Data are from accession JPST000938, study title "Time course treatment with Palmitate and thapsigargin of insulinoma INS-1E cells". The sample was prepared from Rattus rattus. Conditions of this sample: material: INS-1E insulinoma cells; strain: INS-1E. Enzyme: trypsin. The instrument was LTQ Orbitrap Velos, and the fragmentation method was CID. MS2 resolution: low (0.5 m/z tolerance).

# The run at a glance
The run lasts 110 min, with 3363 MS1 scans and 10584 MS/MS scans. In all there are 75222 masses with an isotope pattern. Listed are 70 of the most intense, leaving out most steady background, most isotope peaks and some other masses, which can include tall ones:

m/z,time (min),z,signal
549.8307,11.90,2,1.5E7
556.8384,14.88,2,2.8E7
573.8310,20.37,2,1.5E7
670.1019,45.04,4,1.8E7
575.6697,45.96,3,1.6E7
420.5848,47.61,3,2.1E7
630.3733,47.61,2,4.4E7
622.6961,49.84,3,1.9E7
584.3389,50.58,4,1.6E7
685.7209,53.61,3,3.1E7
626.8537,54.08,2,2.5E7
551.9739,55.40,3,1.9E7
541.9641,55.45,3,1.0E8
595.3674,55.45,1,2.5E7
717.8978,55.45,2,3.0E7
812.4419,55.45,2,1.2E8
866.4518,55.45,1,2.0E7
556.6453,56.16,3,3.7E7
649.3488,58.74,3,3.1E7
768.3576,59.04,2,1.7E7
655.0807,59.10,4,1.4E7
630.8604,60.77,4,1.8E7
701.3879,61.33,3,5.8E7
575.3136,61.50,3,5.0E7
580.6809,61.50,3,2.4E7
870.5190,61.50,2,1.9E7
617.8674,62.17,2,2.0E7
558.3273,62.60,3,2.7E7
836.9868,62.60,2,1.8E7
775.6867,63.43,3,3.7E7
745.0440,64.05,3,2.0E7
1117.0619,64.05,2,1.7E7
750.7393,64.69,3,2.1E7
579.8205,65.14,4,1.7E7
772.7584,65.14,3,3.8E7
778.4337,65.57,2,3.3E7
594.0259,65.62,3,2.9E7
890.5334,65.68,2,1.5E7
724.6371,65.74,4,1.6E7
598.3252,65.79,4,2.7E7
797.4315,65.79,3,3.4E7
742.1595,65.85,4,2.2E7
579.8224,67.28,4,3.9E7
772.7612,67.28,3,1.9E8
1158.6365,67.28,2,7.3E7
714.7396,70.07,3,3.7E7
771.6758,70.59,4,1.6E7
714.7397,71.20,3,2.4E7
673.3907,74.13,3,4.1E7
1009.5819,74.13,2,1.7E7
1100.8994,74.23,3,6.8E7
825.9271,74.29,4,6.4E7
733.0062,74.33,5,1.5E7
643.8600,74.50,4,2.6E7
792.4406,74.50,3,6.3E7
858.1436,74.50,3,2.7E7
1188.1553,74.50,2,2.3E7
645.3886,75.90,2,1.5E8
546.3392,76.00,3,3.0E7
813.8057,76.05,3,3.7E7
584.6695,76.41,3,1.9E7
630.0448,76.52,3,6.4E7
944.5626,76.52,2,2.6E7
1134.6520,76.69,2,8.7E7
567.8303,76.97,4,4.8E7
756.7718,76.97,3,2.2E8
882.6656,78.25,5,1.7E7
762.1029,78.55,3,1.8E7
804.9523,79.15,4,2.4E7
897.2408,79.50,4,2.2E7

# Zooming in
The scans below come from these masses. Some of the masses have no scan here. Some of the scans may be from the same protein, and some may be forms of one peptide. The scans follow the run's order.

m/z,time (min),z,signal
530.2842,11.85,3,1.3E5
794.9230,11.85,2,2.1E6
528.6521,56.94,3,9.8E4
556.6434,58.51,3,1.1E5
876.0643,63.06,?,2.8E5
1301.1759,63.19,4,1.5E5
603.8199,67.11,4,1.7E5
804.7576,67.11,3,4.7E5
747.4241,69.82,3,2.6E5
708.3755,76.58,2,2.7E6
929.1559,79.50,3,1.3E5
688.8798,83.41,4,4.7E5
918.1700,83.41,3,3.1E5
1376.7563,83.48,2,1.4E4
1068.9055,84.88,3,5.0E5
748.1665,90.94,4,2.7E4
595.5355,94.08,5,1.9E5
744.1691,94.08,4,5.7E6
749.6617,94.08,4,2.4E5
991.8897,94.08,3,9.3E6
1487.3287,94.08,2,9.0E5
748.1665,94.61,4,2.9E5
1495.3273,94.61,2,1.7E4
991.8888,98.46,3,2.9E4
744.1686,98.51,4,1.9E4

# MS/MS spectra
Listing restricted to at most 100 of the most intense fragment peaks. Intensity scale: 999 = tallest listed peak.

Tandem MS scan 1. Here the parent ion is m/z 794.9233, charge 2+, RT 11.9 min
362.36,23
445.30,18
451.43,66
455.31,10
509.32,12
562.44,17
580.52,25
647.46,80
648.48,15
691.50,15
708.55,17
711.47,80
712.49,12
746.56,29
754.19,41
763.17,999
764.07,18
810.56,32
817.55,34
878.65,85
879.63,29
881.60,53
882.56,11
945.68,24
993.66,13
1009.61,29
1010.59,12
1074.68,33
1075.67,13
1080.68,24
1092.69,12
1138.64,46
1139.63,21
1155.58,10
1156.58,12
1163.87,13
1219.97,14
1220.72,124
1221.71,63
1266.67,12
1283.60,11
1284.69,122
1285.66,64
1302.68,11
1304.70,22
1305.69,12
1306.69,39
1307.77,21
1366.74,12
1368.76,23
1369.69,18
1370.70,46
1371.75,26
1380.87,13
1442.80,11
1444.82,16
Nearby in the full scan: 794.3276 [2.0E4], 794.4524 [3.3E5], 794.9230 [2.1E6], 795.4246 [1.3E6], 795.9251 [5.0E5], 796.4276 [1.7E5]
Shortlist:
1. (itraq8)-GM(ox)SDVAQEK(itraq8)	0.99
What each peak is: y1 at 451.43; y2 at 580.52; y3 at 708.55; y5 at 878.65; y7 at 1080.68; b1 at 362.36; b4 at 711.47; b5 at 810.56; b6 at 881.60; b7 at 1009.61; b8 at 1138.64; b4 isotope at 712.49; y5 isotope at 879.63; b6 isotope at 882.56; b7 isotope at 1010.59; b8 isotope at 1139.63

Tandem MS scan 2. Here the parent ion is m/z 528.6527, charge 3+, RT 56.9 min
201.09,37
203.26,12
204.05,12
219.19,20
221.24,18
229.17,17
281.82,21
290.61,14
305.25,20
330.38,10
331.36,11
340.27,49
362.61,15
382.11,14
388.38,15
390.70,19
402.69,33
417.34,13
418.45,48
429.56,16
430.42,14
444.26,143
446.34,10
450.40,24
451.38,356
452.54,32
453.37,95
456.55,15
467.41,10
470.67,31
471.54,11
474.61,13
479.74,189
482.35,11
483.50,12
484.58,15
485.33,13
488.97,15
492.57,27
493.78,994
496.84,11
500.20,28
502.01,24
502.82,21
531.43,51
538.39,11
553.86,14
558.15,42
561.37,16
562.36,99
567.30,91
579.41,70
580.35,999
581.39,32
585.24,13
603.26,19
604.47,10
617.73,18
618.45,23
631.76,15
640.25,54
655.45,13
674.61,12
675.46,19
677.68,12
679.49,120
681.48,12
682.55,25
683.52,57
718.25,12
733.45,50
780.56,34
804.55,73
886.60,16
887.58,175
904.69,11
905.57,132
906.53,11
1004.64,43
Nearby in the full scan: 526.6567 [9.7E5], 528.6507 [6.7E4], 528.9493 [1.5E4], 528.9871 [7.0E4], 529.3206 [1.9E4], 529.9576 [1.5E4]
Shortlist:
1. (itraq8)-LLSDATVEK(itraq8)	0.99
What each peak is: y1 at 451.38; y2 at 580.35; y3 at 679.49; y3^2+ at 340.27; y4 at 780.56; b1 at 418.45; b2 at 531.43; b3 at 618.45; b4 at 733.45; b5 at 804.55; b5^2+ at 402.69; b6 at 905.57; b6^2+ at 453.37; b7 at 1004.64; b8^2+ at 567.30; y2-H2O at 562.36; b6-H2O at 887.58; b6-H2O^2+ at 444.26; b7-H2O^2+ at 493.78; y1 isotope at 452.54; y2 isotope at 581.39; b6 isotope at 906.53

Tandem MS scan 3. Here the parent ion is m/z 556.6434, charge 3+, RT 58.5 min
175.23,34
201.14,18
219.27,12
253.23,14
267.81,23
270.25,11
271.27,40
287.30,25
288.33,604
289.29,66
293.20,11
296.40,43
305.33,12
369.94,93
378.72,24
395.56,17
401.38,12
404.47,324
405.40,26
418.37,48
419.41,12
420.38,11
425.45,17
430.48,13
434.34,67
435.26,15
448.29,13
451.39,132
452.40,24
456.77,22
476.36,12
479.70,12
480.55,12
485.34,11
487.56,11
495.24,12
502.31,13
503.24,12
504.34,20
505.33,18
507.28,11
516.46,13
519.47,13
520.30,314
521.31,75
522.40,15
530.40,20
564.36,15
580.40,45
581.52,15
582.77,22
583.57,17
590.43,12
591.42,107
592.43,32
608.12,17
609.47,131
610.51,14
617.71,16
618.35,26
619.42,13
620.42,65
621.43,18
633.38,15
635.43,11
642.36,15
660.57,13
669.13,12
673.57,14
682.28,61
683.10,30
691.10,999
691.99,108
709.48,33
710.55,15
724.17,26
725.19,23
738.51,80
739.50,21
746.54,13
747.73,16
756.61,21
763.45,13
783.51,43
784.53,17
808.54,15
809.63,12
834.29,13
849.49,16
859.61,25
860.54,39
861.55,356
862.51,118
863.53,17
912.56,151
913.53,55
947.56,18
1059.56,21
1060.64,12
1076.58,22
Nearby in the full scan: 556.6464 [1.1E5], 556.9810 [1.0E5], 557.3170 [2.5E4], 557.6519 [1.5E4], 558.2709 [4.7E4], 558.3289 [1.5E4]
Shortlist:
1. (itraq8)-LSDYEFGTK(itraq8)	0.75
What each peak is: y1 at 451.39; y3 at 609.47; y4 at 756.61; y4^2+ at 378.72; b1 at 418.37; b3 at 620.42; b4 at 783.51; b5 at 912.56; b5^2+ at 456.77; b6 at 1059.56; y3-H2O at 591.42; y4-H2O at 738.51; y4-H2O^2+ at 369.94; b1 isotope at 419.41; y1 isotope at 452.40; y3 isotope at 610.51; b3 isotope at 621.43; b4 isotope at 784.53; b5 isotope at 913.53; b6 isotope at 1060.64

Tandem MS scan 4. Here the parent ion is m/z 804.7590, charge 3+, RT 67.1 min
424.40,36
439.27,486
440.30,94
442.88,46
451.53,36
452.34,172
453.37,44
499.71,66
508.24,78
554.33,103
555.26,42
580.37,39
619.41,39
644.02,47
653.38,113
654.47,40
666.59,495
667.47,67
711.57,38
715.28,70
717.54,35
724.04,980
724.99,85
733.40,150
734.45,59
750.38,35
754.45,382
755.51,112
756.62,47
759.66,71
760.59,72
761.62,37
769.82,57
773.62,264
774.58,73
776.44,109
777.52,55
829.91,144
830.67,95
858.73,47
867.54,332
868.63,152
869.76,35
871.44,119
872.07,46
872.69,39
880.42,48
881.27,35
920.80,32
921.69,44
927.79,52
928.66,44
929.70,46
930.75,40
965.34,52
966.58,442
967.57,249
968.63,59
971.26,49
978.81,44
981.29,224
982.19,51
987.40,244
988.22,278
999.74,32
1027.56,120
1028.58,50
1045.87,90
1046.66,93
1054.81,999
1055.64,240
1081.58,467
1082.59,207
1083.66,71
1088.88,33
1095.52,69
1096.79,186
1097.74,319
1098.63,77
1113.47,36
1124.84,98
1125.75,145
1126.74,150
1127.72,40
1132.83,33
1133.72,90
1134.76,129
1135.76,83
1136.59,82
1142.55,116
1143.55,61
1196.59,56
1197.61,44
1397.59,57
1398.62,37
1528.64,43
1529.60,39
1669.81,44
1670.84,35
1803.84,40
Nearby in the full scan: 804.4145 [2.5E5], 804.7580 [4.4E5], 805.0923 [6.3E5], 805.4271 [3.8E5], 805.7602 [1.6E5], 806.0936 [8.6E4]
Shortlist:
1. (itraq8)-FK(itraq8)NW(diox)DDVLTVDYTR	0.90
What each peak is: y3 at 439.27; y4 at 554.33; y5 at 653.38; y6 at 754.45; y7 at 867.54; y8 at 966.58; y9 at 1081.58; y10 at 1196.59; y13^2+ at 981.29; b1 at 452.34; b2^2+ at 442.88; b5^2+ at 666.59; b6^2+ at 724.04; b7^2+ at 773.62; b8^2+ at 829.91; b11^2+ at 987.40; b9-H2O^2+ at 871.44; a1 at 424.40; y3 isotope at 440.30; b1 isotope at 453.37; y4 isotope at 555.26; y5 isotope at 654.47; y6 isotope at 755.51; y7 isotope at 868.63; y8 isotope at 967.57; y9 isotope at 1082.59; y10 isotope at 1197.61

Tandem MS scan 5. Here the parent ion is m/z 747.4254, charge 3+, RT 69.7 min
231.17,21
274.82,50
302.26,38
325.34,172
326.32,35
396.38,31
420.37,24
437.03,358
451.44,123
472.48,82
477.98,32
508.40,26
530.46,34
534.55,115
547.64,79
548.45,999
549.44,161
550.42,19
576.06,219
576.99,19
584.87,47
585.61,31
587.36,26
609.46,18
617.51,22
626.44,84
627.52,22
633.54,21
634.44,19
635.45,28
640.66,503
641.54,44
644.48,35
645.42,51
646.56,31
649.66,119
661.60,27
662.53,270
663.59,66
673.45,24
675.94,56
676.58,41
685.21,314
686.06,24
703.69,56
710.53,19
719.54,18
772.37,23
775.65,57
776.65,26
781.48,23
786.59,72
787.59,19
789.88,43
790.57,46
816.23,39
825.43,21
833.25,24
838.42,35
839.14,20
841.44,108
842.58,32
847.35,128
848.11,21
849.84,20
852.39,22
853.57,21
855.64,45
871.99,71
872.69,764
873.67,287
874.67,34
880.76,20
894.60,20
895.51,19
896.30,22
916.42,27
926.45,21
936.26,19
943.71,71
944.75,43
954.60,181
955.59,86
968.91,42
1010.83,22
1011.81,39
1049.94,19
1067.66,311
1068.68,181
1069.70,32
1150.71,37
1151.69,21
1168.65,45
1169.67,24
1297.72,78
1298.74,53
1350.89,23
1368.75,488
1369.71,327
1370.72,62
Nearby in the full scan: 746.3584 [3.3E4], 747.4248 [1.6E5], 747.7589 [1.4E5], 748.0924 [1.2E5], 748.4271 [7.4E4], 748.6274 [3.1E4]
Shortlist: unknown

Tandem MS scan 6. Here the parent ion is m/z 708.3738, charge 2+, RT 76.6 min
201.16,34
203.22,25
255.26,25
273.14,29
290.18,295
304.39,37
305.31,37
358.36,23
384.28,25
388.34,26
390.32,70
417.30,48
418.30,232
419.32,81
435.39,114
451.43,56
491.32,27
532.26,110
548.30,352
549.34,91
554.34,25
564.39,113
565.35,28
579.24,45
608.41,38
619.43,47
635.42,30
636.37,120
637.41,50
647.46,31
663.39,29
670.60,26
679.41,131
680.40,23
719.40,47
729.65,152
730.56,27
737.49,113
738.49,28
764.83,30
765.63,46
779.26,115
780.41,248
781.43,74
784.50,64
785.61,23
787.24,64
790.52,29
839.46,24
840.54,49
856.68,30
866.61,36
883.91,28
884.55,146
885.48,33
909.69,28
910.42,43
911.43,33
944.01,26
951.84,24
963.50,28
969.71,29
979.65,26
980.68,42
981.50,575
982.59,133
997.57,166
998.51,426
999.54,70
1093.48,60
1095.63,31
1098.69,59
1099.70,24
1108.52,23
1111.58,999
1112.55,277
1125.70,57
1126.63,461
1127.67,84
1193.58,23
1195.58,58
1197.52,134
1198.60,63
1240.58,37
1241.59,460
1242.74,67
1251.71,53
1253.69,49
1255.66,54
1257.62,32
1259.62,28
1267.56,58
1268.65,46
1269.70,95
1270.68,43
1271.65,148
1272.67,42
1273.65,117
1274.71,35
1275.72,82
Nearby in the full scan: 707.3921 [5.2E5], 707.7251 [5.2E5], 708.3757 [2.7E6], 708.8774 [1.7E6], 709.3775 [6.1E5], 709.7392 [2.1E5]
Shortlist:
1. (itraq8)-LW(diox)TFLEDR	0.90
What each peak is: y2 at 290.18; y4 at 532.26; y5 at 679.41; y6 at 780.41; y7 at 998.51; b1 at 418.30; b2 at 636.37; b3 at 737.49; b4 at 884.55; b5 at 997.57; b6 at 1126.63; b7 at 1241.59; y2-NH3 at 273.14; b3-H2O at 719.40; b5-H2O at 979.65; b6-H2O at 1108.52; a1 at 390.32; a2 at 608.41; b2 isotope at 637.41; y5 isotope at 680.40; b3 isotope at 738.49; y6 isotope at 781.43; b4 isotope at 885.48; y7 isotope at 999.54; b6 isotope at 1127.67; b7 isotope at 1242.74

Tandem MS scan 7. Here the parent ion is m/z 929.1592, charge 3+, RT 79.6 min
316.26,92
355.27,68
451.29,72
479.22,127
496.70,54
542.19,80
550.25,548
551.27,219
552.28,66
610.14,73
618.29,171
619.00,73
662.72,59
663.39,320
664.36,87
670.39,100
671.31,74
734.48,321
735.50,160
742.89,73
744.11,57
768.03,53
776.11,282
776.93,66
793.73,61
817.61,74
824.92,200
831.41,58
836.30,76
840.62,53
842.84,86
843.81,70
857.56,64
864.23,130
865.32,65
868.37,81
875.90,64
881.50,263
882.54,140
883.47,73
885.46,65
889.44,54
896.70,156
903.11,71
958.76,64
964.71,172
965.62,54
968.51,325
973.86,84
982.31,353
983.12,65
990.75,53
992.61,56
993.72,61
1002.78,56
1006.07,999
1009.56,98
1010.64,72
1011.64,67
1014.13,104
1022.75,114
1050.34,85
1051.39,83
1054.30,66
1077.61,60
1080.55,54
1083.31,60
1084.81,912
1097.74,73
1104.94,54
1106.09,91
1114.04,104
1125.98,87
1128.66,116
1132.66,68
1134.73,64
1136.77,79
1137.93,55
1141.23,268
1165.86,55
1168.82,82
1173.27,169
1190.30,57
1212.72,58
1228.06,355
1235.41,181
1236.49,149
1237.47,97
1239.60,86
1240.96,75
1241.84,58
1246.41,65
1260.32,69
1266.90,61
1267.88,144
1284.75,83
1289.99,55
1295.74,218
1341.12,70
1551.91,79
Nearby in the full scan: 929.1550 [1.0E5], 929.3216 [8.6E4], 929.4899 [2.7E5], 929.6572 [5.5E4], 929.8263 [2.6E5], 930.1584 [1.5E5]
Shortlist: unknown

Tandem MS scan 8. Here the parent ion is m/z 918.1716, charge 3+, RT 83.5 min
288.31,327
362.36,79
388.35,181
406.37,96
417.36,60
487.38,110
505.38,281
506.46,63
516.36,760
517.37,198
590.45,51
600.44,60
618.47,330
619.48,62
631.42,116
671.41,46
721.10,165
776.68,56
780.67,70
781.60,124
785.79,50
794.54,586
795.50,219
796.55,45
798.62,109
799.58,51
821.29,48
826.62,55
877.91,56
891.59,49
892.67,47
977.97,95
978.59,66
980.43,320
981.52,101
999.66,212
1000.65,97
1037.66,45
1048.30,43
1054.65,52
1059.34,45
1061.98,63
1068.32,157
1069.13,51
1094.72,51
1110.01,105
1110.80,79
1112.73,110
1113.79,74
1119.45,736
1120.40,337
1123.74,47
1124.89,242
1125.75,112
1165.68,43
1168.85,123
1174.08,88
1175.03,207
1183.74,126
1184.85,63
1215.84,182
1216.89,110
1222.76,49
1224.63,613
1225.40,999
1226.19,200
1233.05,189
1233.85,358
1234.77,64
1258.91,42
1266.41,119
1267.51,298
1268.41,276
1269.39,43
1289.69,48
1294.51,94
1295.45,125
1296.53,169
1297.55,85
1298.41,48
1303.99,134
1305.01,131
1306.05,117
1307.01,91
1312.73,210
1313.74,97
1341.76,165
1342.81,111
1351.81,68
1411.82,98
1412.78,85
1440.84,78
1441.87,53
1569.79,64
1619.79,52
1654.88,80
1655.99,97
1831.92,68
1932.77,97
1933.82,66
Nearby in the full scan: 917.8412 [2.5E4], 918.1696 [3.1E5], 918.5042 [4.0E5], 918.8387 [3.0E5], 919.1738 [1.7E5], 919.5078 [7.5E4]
Shortlist:
1. (itraq8)-TVIYW(diox)LAEVK(itraq8)DYDVEIR	0.90
What each peak is: y2 at 288.31; y3 at 417.36; y4 at 516.36; y5 at 631.42; y6 at 794.54; y8 at 1341.76; y8^2+ at 671.41; y9 at 1440.84; y9^2+ at 721.10; y10 at 1569.79; y14^2+ at 1068.32; y15^2+ at 1124.89; y16^2+ at 1174.08; b1 at 406.37; b2 at 505.38; b3 at 618.47; b4 at 781.60; b5 at 999.66; b6 at 1112.73; b7 at 1183.74; b8 at 1312.73; b9 at 1411.82; b11^2+ at 980.43; b13^2+ at 1119.45; b14^2+ at 1168.85; b15^2+ at 1233.05; b16^2+ at 1289.69; b2-H2O at 487.38; b3-H2O at 600.44; b6-H2O at 1094.72; a3 at 590.45; b15-H2O^2+ or b15-NH3^2+ at 1224.63; b2 isotope at 506.46; y4 isotope at 517.37; b3 isotope at 619.48; y6 isotope at 795.50; b5 isotope at 1000.65; b6 isotope at 1113.79; b7 isotope at 1184.85; b8 isotope at 1313.74; y8 isotope at 1342.81; b9 isotope at 1412.78; y9 isotope at 1441.87

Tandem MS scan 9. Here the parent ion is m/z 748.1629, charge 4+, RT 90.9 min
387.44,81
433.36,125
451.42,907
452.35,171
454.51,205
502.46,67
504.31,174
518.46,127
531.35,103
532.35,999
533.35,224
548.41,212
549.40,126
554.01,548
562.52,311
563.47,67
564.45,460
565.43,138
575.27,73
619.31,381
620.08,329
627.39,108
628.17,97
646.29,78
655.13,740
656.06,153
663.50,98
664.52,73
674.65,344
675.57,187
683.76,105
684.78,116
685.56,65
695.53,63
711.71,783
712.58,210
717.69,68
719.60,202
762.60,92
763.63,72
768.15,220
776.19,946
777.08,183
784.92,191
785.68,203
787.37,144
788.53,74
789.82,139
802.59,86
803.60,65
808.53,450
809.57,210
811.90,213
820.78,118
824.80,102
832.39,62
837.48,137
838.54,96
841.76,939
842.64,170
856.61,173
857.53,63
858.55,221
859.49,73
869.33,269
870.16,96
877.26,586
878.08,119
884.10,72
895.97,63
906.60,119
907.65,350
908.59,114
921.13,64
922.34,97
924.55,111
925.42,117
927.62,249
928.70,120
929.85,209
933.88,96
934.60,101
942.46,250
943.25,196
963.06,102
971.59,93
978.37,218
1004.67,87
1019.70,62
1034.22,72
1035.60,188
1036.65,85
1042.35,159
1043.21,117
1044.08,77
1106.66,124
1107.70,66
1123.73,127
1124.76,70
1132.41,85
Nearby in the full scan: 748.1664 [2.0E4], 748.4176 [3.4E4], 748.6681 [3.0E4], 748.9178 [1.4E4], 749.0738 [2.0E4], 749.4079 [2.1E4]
Shortlist:
1. (itraq8)-GAVP(ox)YVQAFDSLLANPVAEYLK(itraq8)	0.70
What each peak is: y1 at 451.42; y2 at 564.45; y4 at 856.61; y5 at 927.62; y7 at 1123.73; y7^2+ at 562.52; y9^2+ at 655.13; y10^2+ at 711.71; y11^2+ at 768.15; y13^2+ at 869.33; y15^2+ at 978.37; y16^2+ at 1042.35; b2 at 433.36; b3 at 532.35; b5 at 808.53; b6 at 907.65; b7 at 1035.60; b8 at 1106.66; b13^2+ at 841.76; b14^2+ at 877.26; b19^2+ at 1132.41; b12-H2O^2+ at 776.19; b4-H2O or b9^2+ at 627.39; y1 isotope at 452.35; b3 isotope at 533.35; y2 isotope at 565.43; b5 isotope at 809.57; y4 isotope at 857.53; b6 isotope at 908.59; y5 isotope at 928.70; b7 isotope at 1036.65; b8 isotope at 1107.70; y7 isotope at 1124.76

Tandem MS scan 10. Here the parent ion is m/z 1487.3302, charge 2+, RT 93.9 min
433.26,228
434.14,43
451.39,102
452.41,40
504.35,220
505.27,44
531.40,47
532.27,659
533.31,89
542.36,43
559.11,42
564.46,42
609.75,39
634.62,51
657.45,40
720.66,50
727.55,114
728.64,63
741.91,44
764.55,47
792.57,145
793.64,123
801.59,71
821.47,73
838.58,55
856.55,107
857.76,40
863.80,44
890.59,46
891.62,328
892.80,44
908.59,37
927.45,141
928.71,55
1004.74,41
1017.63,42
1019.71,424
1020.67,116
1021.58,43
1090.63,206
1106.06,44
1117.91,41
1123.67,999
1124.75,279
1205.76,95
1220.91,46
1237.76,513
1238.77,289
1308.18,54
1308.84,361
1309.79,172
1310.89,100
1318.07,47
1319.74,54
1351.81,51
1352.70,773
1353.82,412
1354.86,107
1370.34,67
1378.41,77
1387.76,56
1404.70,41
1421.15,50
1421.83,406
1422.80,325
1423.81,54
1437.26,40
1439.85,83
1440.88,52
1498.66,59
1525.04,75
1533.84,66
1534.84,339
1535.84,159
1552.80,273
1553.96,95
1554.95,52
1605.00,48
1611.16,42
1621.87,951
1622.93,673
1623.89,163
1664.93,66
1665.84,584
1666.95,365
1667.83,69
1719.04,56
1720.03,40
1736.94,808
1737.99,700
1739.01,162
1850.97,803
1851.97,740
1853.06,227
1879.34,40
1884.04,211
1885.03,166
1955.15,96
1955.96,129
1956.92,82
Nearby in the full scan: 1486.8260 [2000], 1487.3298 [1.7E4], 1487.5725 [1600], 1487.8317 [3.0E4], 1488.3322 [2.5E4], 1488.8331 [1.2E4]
Shortlist:
1. (itraq8)-GAVPYVQAFDSLLANPVAEYLK(itraq8)	0.99
What each peak is: y1 at 451.39; y2 at 564.46; y3 at 727.55; y4 at 856.55; y5 at 927.45; y7 at 1123.67; y9 at 1308.84; y10 at 1421.83; y11 at 1534.84; y12 at 1621.87; y13 at 1736.94; y14 at 1884.04; y15 at 1955.15; b2 at 433.26; b3 at 532.27; b5 at 792.57; b6 at 891.62; b7 at 1019.71; b8 at 1090.63; b10 at 1352.70; b11 at 1439.85; b12 at 1552.80; b13 at 1665.84; b15 at 1850.97; y4-H2O at 838.58; y10-NH3 at 1404.70; y12-NH3 at 1605.00; a3 at 504.35; a5 at 764.55; y8 or b9 at 1237.76; b2 isotope at 434.14; y1 isotope at 452.41; b3 isotope at 533.31; y3 isotope at 728.64; b6 isotope at 892.80; b7 isotope at 1020.67; y7 isotope at 1124.75; y9 isotope at 1309.79; b10 isotope at 1353.82; y10 isotope at 1422.80; b11 isotope at 1440.88; b12 isotope at 1553.96; y12 isotope at 1622.93; b13 isotope at 1666.95; y13 isotope at 1737.99; b15 isotope at 1851.97; y14 isotope at 1885.03; y15 isotope at 1955.96

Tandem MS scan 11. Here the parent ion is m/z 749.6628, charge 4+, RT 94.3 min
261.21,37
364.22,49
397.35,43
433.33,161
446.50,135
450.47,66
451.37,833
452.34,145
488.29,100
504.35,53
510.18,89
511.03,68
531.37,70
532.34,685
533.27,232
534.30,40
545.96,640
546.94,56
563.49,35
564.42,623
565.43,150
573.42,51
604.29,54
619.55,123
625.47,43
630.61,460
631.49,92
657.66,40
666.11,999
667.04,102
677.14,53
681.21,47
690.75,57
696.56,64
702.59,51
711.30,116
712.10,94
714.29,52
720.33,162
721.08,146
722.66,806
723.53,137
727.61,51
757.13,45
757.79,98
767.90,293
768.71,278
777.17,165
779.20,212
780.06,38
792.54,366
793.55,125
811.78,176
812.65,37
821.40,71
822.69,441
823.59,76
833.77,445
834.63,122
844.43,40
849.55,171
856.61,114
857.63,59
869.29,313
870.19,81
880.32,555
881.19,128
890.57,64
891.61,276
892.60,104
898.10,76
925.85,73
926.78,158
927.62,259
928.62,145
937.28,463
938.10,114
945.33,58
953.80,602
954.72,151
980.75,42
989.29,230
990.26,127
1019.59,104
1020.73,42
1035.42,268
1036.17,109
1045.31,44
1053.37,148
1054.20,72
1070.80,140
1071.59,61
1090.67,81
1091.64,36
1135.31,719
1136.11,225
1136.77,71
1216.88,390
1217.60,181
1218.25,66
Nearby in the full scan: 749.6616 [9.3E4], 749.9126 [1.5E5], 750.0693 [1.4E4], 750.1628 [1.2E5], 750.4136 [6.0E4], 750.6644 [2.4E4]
Shortlist: no reliable match

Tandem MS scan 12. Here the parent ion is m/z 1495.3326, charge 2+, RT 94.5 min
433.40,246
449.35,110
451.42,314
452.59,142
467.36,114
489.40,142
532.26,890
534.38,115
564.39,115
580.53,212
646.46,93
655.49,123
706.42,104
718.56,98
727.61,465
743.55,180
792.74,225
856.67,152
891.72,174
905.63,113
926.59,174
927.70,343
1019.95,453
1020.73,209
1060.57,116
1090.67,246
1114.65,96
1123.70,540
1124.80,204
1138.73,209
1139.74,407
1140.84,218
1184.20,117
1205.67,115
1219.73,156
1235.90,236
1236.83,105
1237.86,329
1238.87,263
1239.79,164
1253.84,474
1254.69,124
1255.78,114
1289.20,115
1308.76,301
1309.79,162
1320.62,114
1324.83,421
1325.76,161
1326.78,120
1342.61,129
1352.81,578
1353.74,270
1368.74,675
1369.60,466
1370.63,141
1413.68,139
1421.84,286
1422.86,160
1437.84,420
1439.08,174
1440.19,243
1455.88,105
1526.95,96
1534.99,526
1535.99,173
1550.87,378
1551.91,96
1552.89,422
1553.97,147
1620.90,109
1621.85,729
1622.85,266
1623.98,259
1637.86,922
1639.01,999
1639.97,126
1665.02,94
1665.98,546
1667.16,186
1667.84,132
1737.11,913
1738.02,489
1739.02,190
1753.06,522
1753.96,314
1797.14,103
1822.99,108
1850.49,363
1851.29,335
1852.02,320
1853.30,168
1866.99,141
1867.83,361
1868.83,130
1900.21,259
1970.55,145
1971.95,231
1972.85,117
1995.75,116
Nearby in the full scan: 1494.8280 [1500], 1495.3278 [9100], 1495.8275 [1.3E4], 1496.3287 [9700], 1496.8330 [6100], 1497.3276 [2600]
Relative to scan 10, this peptide measures about 16.00 Da heavier. Recurring here: scan 10's b10, b12, b13, y1, y2, y3, y4 and y5. Moved by the same mass: scan 10's y7 to 1139.74, y9 to 1324.83, y10 to 1437.84, y11 to 1550.87, y12 to 1637.86.
Shortlist:
1. (itraq8)-GAVPYVQAFDSLLANP(ox)VAEYLK(itraq8)	0.70
What each peak is: y1 at 451.42; y2 at 564.39; y3 at 727.61; y4 at 856.67; y5 at 927.70; y7 at 1139.74; y8 at 1253.84; y9 at 1324.83; y10 at 1437.84; y11 at 1550.87; y12 at 1637.86; y13 at 1753.06; y14 at 1900.21; b2 at 433.40; b3 at 532.26; b5 at 792.74; b6 at 891.72; b8 at 1090.67; b9 at 1237.86; b10 at 1352.81; b12 at 1552.89; b13 at 1665.98; b14 at 1737.11; b9-H2O at 1219.73; b11-H2O at 1421.84; b12-H2O at 1534.99; y7 isotope at 1140.84; b9 isotope at 1238.87; y8 isotope at 1254.69; y9 isotope at 1325.76; b10 isotope at 1353.74; b11-H2O isotope at 1422.86; b12-H2O isotope at 1535.99; y11 isotope at 1551.91; b12 isotope at 1553.97; y12 isotope at 1639.01; b13 isotope at 1667.16; b14 isotope at 1738.02; y13 isotope at 1753.96

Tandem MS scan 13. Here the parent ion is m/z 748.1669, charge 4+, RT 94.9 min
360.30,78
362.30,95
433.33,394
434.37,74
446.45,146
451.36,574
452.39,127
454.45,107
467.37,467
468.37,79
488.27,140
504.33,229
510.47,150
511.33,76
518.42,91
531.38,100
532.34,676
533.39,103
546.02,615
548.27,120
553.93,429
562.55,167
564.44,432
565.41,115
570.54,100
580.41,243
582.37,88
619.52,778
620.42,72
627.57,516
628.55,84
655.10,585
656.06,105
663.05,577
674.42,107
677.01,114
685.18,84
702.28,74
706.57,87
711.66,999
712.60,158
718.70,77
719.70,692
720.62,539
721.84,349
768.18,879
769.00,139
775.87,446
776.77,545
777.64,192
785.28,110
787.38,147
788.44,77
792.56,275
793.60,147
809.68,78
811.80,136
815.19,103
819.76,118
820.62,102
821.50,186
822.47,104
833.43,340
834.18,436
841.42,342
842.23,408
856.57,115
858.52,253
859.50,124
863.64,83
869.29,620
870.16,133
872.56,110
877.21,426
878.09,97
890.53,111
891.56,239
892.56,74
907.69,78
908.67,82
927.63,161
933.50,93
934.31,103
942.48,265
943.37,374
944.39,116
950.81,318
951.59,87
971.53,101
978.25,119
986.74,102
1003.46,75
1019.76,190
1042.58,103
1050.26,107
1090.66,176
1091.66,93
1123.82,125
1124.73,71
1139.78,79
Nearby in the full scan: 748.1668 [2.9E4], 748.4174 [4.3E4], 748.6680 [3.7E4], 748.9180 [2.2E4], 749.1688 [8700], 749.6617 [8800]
Compared with scan 10, this peptide measures about 15.99 Da heavier. Recurring here: scan 10's b5, b6, b7, b8, y1, y2, y4 and y5. Moved by the same mass: that scan's y7 to 1139.78.
Shortlist:
1. (itraq8)-GAVPYVQAFDSLLANP(ox)VAEYLK(itraq8)	0.55
What each peak is: y1 at 451.36; y2 at 564.44; y4 at 856.57; y5 at 927.63; y7 at 1139.78; y8^2+ at 627.57; y9^2+ at 663.05; y11^2+ at 775.87; y12^2+ at 819.76; y13^2+ at 877.21; y14^2+ at 950.81; y16^2+ at 1050.26; b1 at 362.30; b2 at 433.33; b3 at 532.34; b5 at 792.56; b6 at 891.56; b7 at 1019.76; b8 at 1090.66; b13^2+ at 833.43; b14^2+ at 869.29; b12-H2O^2+ at 768.18; a3 at 504.33; y1 isotope at 452.39; b3 isotope at 533.39; y2 isotope at 565.41; b5 isotope at 793.60; b6 isotope at 892.56; b8 isotope at 1091.66

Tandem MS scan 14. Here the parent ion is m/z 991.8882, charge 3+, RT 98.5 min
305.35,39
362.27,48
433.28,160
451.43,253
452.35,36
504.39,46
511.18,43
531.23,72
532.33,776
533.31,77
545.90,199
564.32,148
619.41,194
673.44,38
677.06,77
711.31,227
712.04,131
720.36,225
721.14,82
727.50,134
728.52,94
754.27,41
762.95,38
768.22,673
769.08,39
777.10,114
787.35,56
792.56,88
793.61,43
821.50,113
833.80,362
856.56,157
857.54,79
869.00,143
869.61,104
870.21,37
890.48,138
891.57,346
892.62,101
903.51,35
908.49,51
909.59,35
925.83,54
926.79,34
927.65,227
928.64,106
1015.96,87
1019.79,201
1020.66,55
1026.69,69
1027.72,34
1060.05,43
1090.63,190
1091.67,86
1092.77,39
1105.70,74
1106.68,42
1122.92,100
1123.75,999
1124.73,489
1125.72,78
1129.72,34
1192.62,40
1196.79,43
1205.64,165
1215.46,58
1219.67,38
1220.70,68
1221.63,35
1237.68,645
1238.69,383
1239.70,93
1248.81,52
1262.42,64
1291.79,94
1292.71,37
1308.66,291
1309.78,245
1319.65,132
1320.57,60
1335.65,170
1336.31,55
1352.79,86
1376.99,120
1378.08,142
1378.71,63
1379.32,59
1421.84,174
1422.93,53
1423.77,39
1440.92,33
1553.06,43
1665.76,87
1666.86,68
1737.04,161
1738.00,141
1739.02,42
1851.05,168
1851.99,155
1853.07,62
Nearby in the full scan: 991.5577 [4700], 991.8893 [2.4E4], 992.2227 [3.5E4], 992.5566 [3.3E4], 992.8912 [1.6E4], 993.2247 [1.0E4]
Same neutral mass as scan 10, at another charge, but 5 min later. Recurring here: that scan's y1, y2, y3, y4, y5, y7, y9 and y10.
Shortlist:
1. (itraq8)-GAVPYVQAFDSLLANPVAEYLK(itraq8)	0.99
What each peak is: y1 at 451.43; y2 at 564.32; y3 at 727.50; y4 at 856.56; y5 at 927.65; y6 at 1026.69; y7 at 1123.75; y9 at 1308.66; y10 at 1421.84; y11^2+ at 768.22; b1 at 362.27; b2 at 433.28; b3 at 532.33; b5 at 792.56; b6 at 891.57; b8 at 1090.63; b8^2+ at 545.90; b10 at 1352.79; b11^2+ at 720.36; b12^2+ at 777.10; b13^2+ at 833.80; b15 at 1851.05; b20^2+ at 1205.64; y7-H2O at 1105.70; y9-NH3 at 1291.79; b10-NH3 at 1335.65; b20-H2O^2+ at 1196.79; a3 at 504.39; y8^2+ or b9^2+ at 619.41; y13^2+ or b14^2+ at 869.00; y8 or b9 at 1237.68; y13 or b14 at 1737.04; y1 isotope at 452.35; b3 isotope at 533.31; b5 isotope at 793.61; y4 isotope at 857.54; b6 isotope at 892.62; y5 isotope at 928.64; y6 isotope at 1027.72; y7 isotope at 1124.73; y9-NH3 isotope at 1292.71; y9 isotope at 1309.78; y10 isotope at 1422.93; b15 isotope at 1851.99

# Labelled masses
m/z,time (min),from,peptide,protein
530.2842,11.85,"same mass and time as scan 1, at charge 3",(itraq8)-GM(ox)SDVAQEK(itraq8),Flii
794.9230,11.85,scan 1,(itraq8)-GM(ox)SDVAQEK(itraq8),Flii
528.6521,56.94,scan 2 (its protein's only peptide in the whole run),(itraq8)-LLSDATVEK(itraq8),Fam50a (rests on one peptide)
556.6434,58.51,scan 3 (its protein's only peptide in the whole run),(itraq8)-LSDYEFGTK(itraq8) (uncertain),"Casz1, if the peptide is right (rests on one peptide)"
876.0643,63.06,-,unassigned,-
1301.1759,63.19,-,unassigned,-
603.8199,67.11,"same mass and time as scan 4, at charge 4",(itraq8)-FK(itraq8)NW(diox)DDVLTVDYTR,Flii
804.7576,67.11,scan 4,(itraq8)-FK(itraq8)NW(diox)DDVLTVDYTR,Flii
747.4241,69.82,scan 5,unassigned,-
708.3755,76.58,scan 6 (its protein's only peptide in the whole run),(itraq8)-LW(diox)TFLEDR,Setd3 (rests on one peptide)
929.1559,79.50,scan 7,unassigned,-
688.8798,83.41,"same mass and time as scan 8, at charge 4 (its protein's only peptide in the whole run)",(itraq8)-TVIYW(diox)LAEVK(itraq8)DYDVEIR,Nudt2 (rests on one peptide)
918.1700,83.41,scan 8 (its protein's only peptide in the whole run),(itraq8)-TVIYW(diox)LAEVK(itraq8)DYDVEIR,Nudt2 (rests on one peptide)
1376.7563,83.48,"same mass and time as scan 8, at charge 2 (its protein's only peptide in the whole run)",(itraq8)-TVIYW(diox)LAEVK(itraq8)DYDVEIR,Nudt2 (rests on one peptide)
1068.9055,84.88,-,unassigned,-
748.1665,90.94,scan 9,(itraq8)-GAVP(ox)YVQAFDSLLANPVAEYLK(itraq8) (uncertain),"Cap1, if the peptide is right"
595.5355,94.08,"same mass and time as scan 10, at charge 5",(itraq8)-GAVPYVQAFDSLLANPVAEYLK(itraq8),Cap1
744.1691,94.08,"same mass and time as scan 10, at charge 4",(itraq8)-GAVPYVQAFDSLLANPVAEYLK(itraq8),Cap1
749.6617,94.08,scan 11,unassigned,-
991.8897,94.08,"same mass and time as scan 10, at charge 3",(itraq8)-GAVPYVQAFDSLLANPVAEYLK(itraq8),Cap1
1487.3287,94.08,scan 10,(itraq8)-GAVPYVQAFDSLLANPVAEYLK(itraq8),Cap1
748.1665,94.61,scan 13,(itraq8)-GAVPYVQAFDSLLANP(ox)VAEYLK(itraq8) (uncertain),"Cap1, if the peptide is right"
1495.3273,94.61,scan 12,(itraq8)-GAVPYVQAFDSLLANP(ox)VAEYLK(itraq8) (uncertain),"Cap1, if the peptide is right"
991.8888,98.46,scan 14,(itraq8)-GAVPYVQAFDSLLANPVAEYLK(itraq8),Cap1
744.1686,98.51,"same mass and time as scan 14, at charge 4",(itraq8)-GAVPYVQAFDSLLANPVAEYLK(itraq8),Cap1

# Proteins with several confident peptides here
- Scans 1 and 4: 2 peptides of Protein flightless-1 homolog (Flii, Q5RKI5, Rattus norvegicus). These scans cover residues 448-456 and 835-848 of its 1270 residues.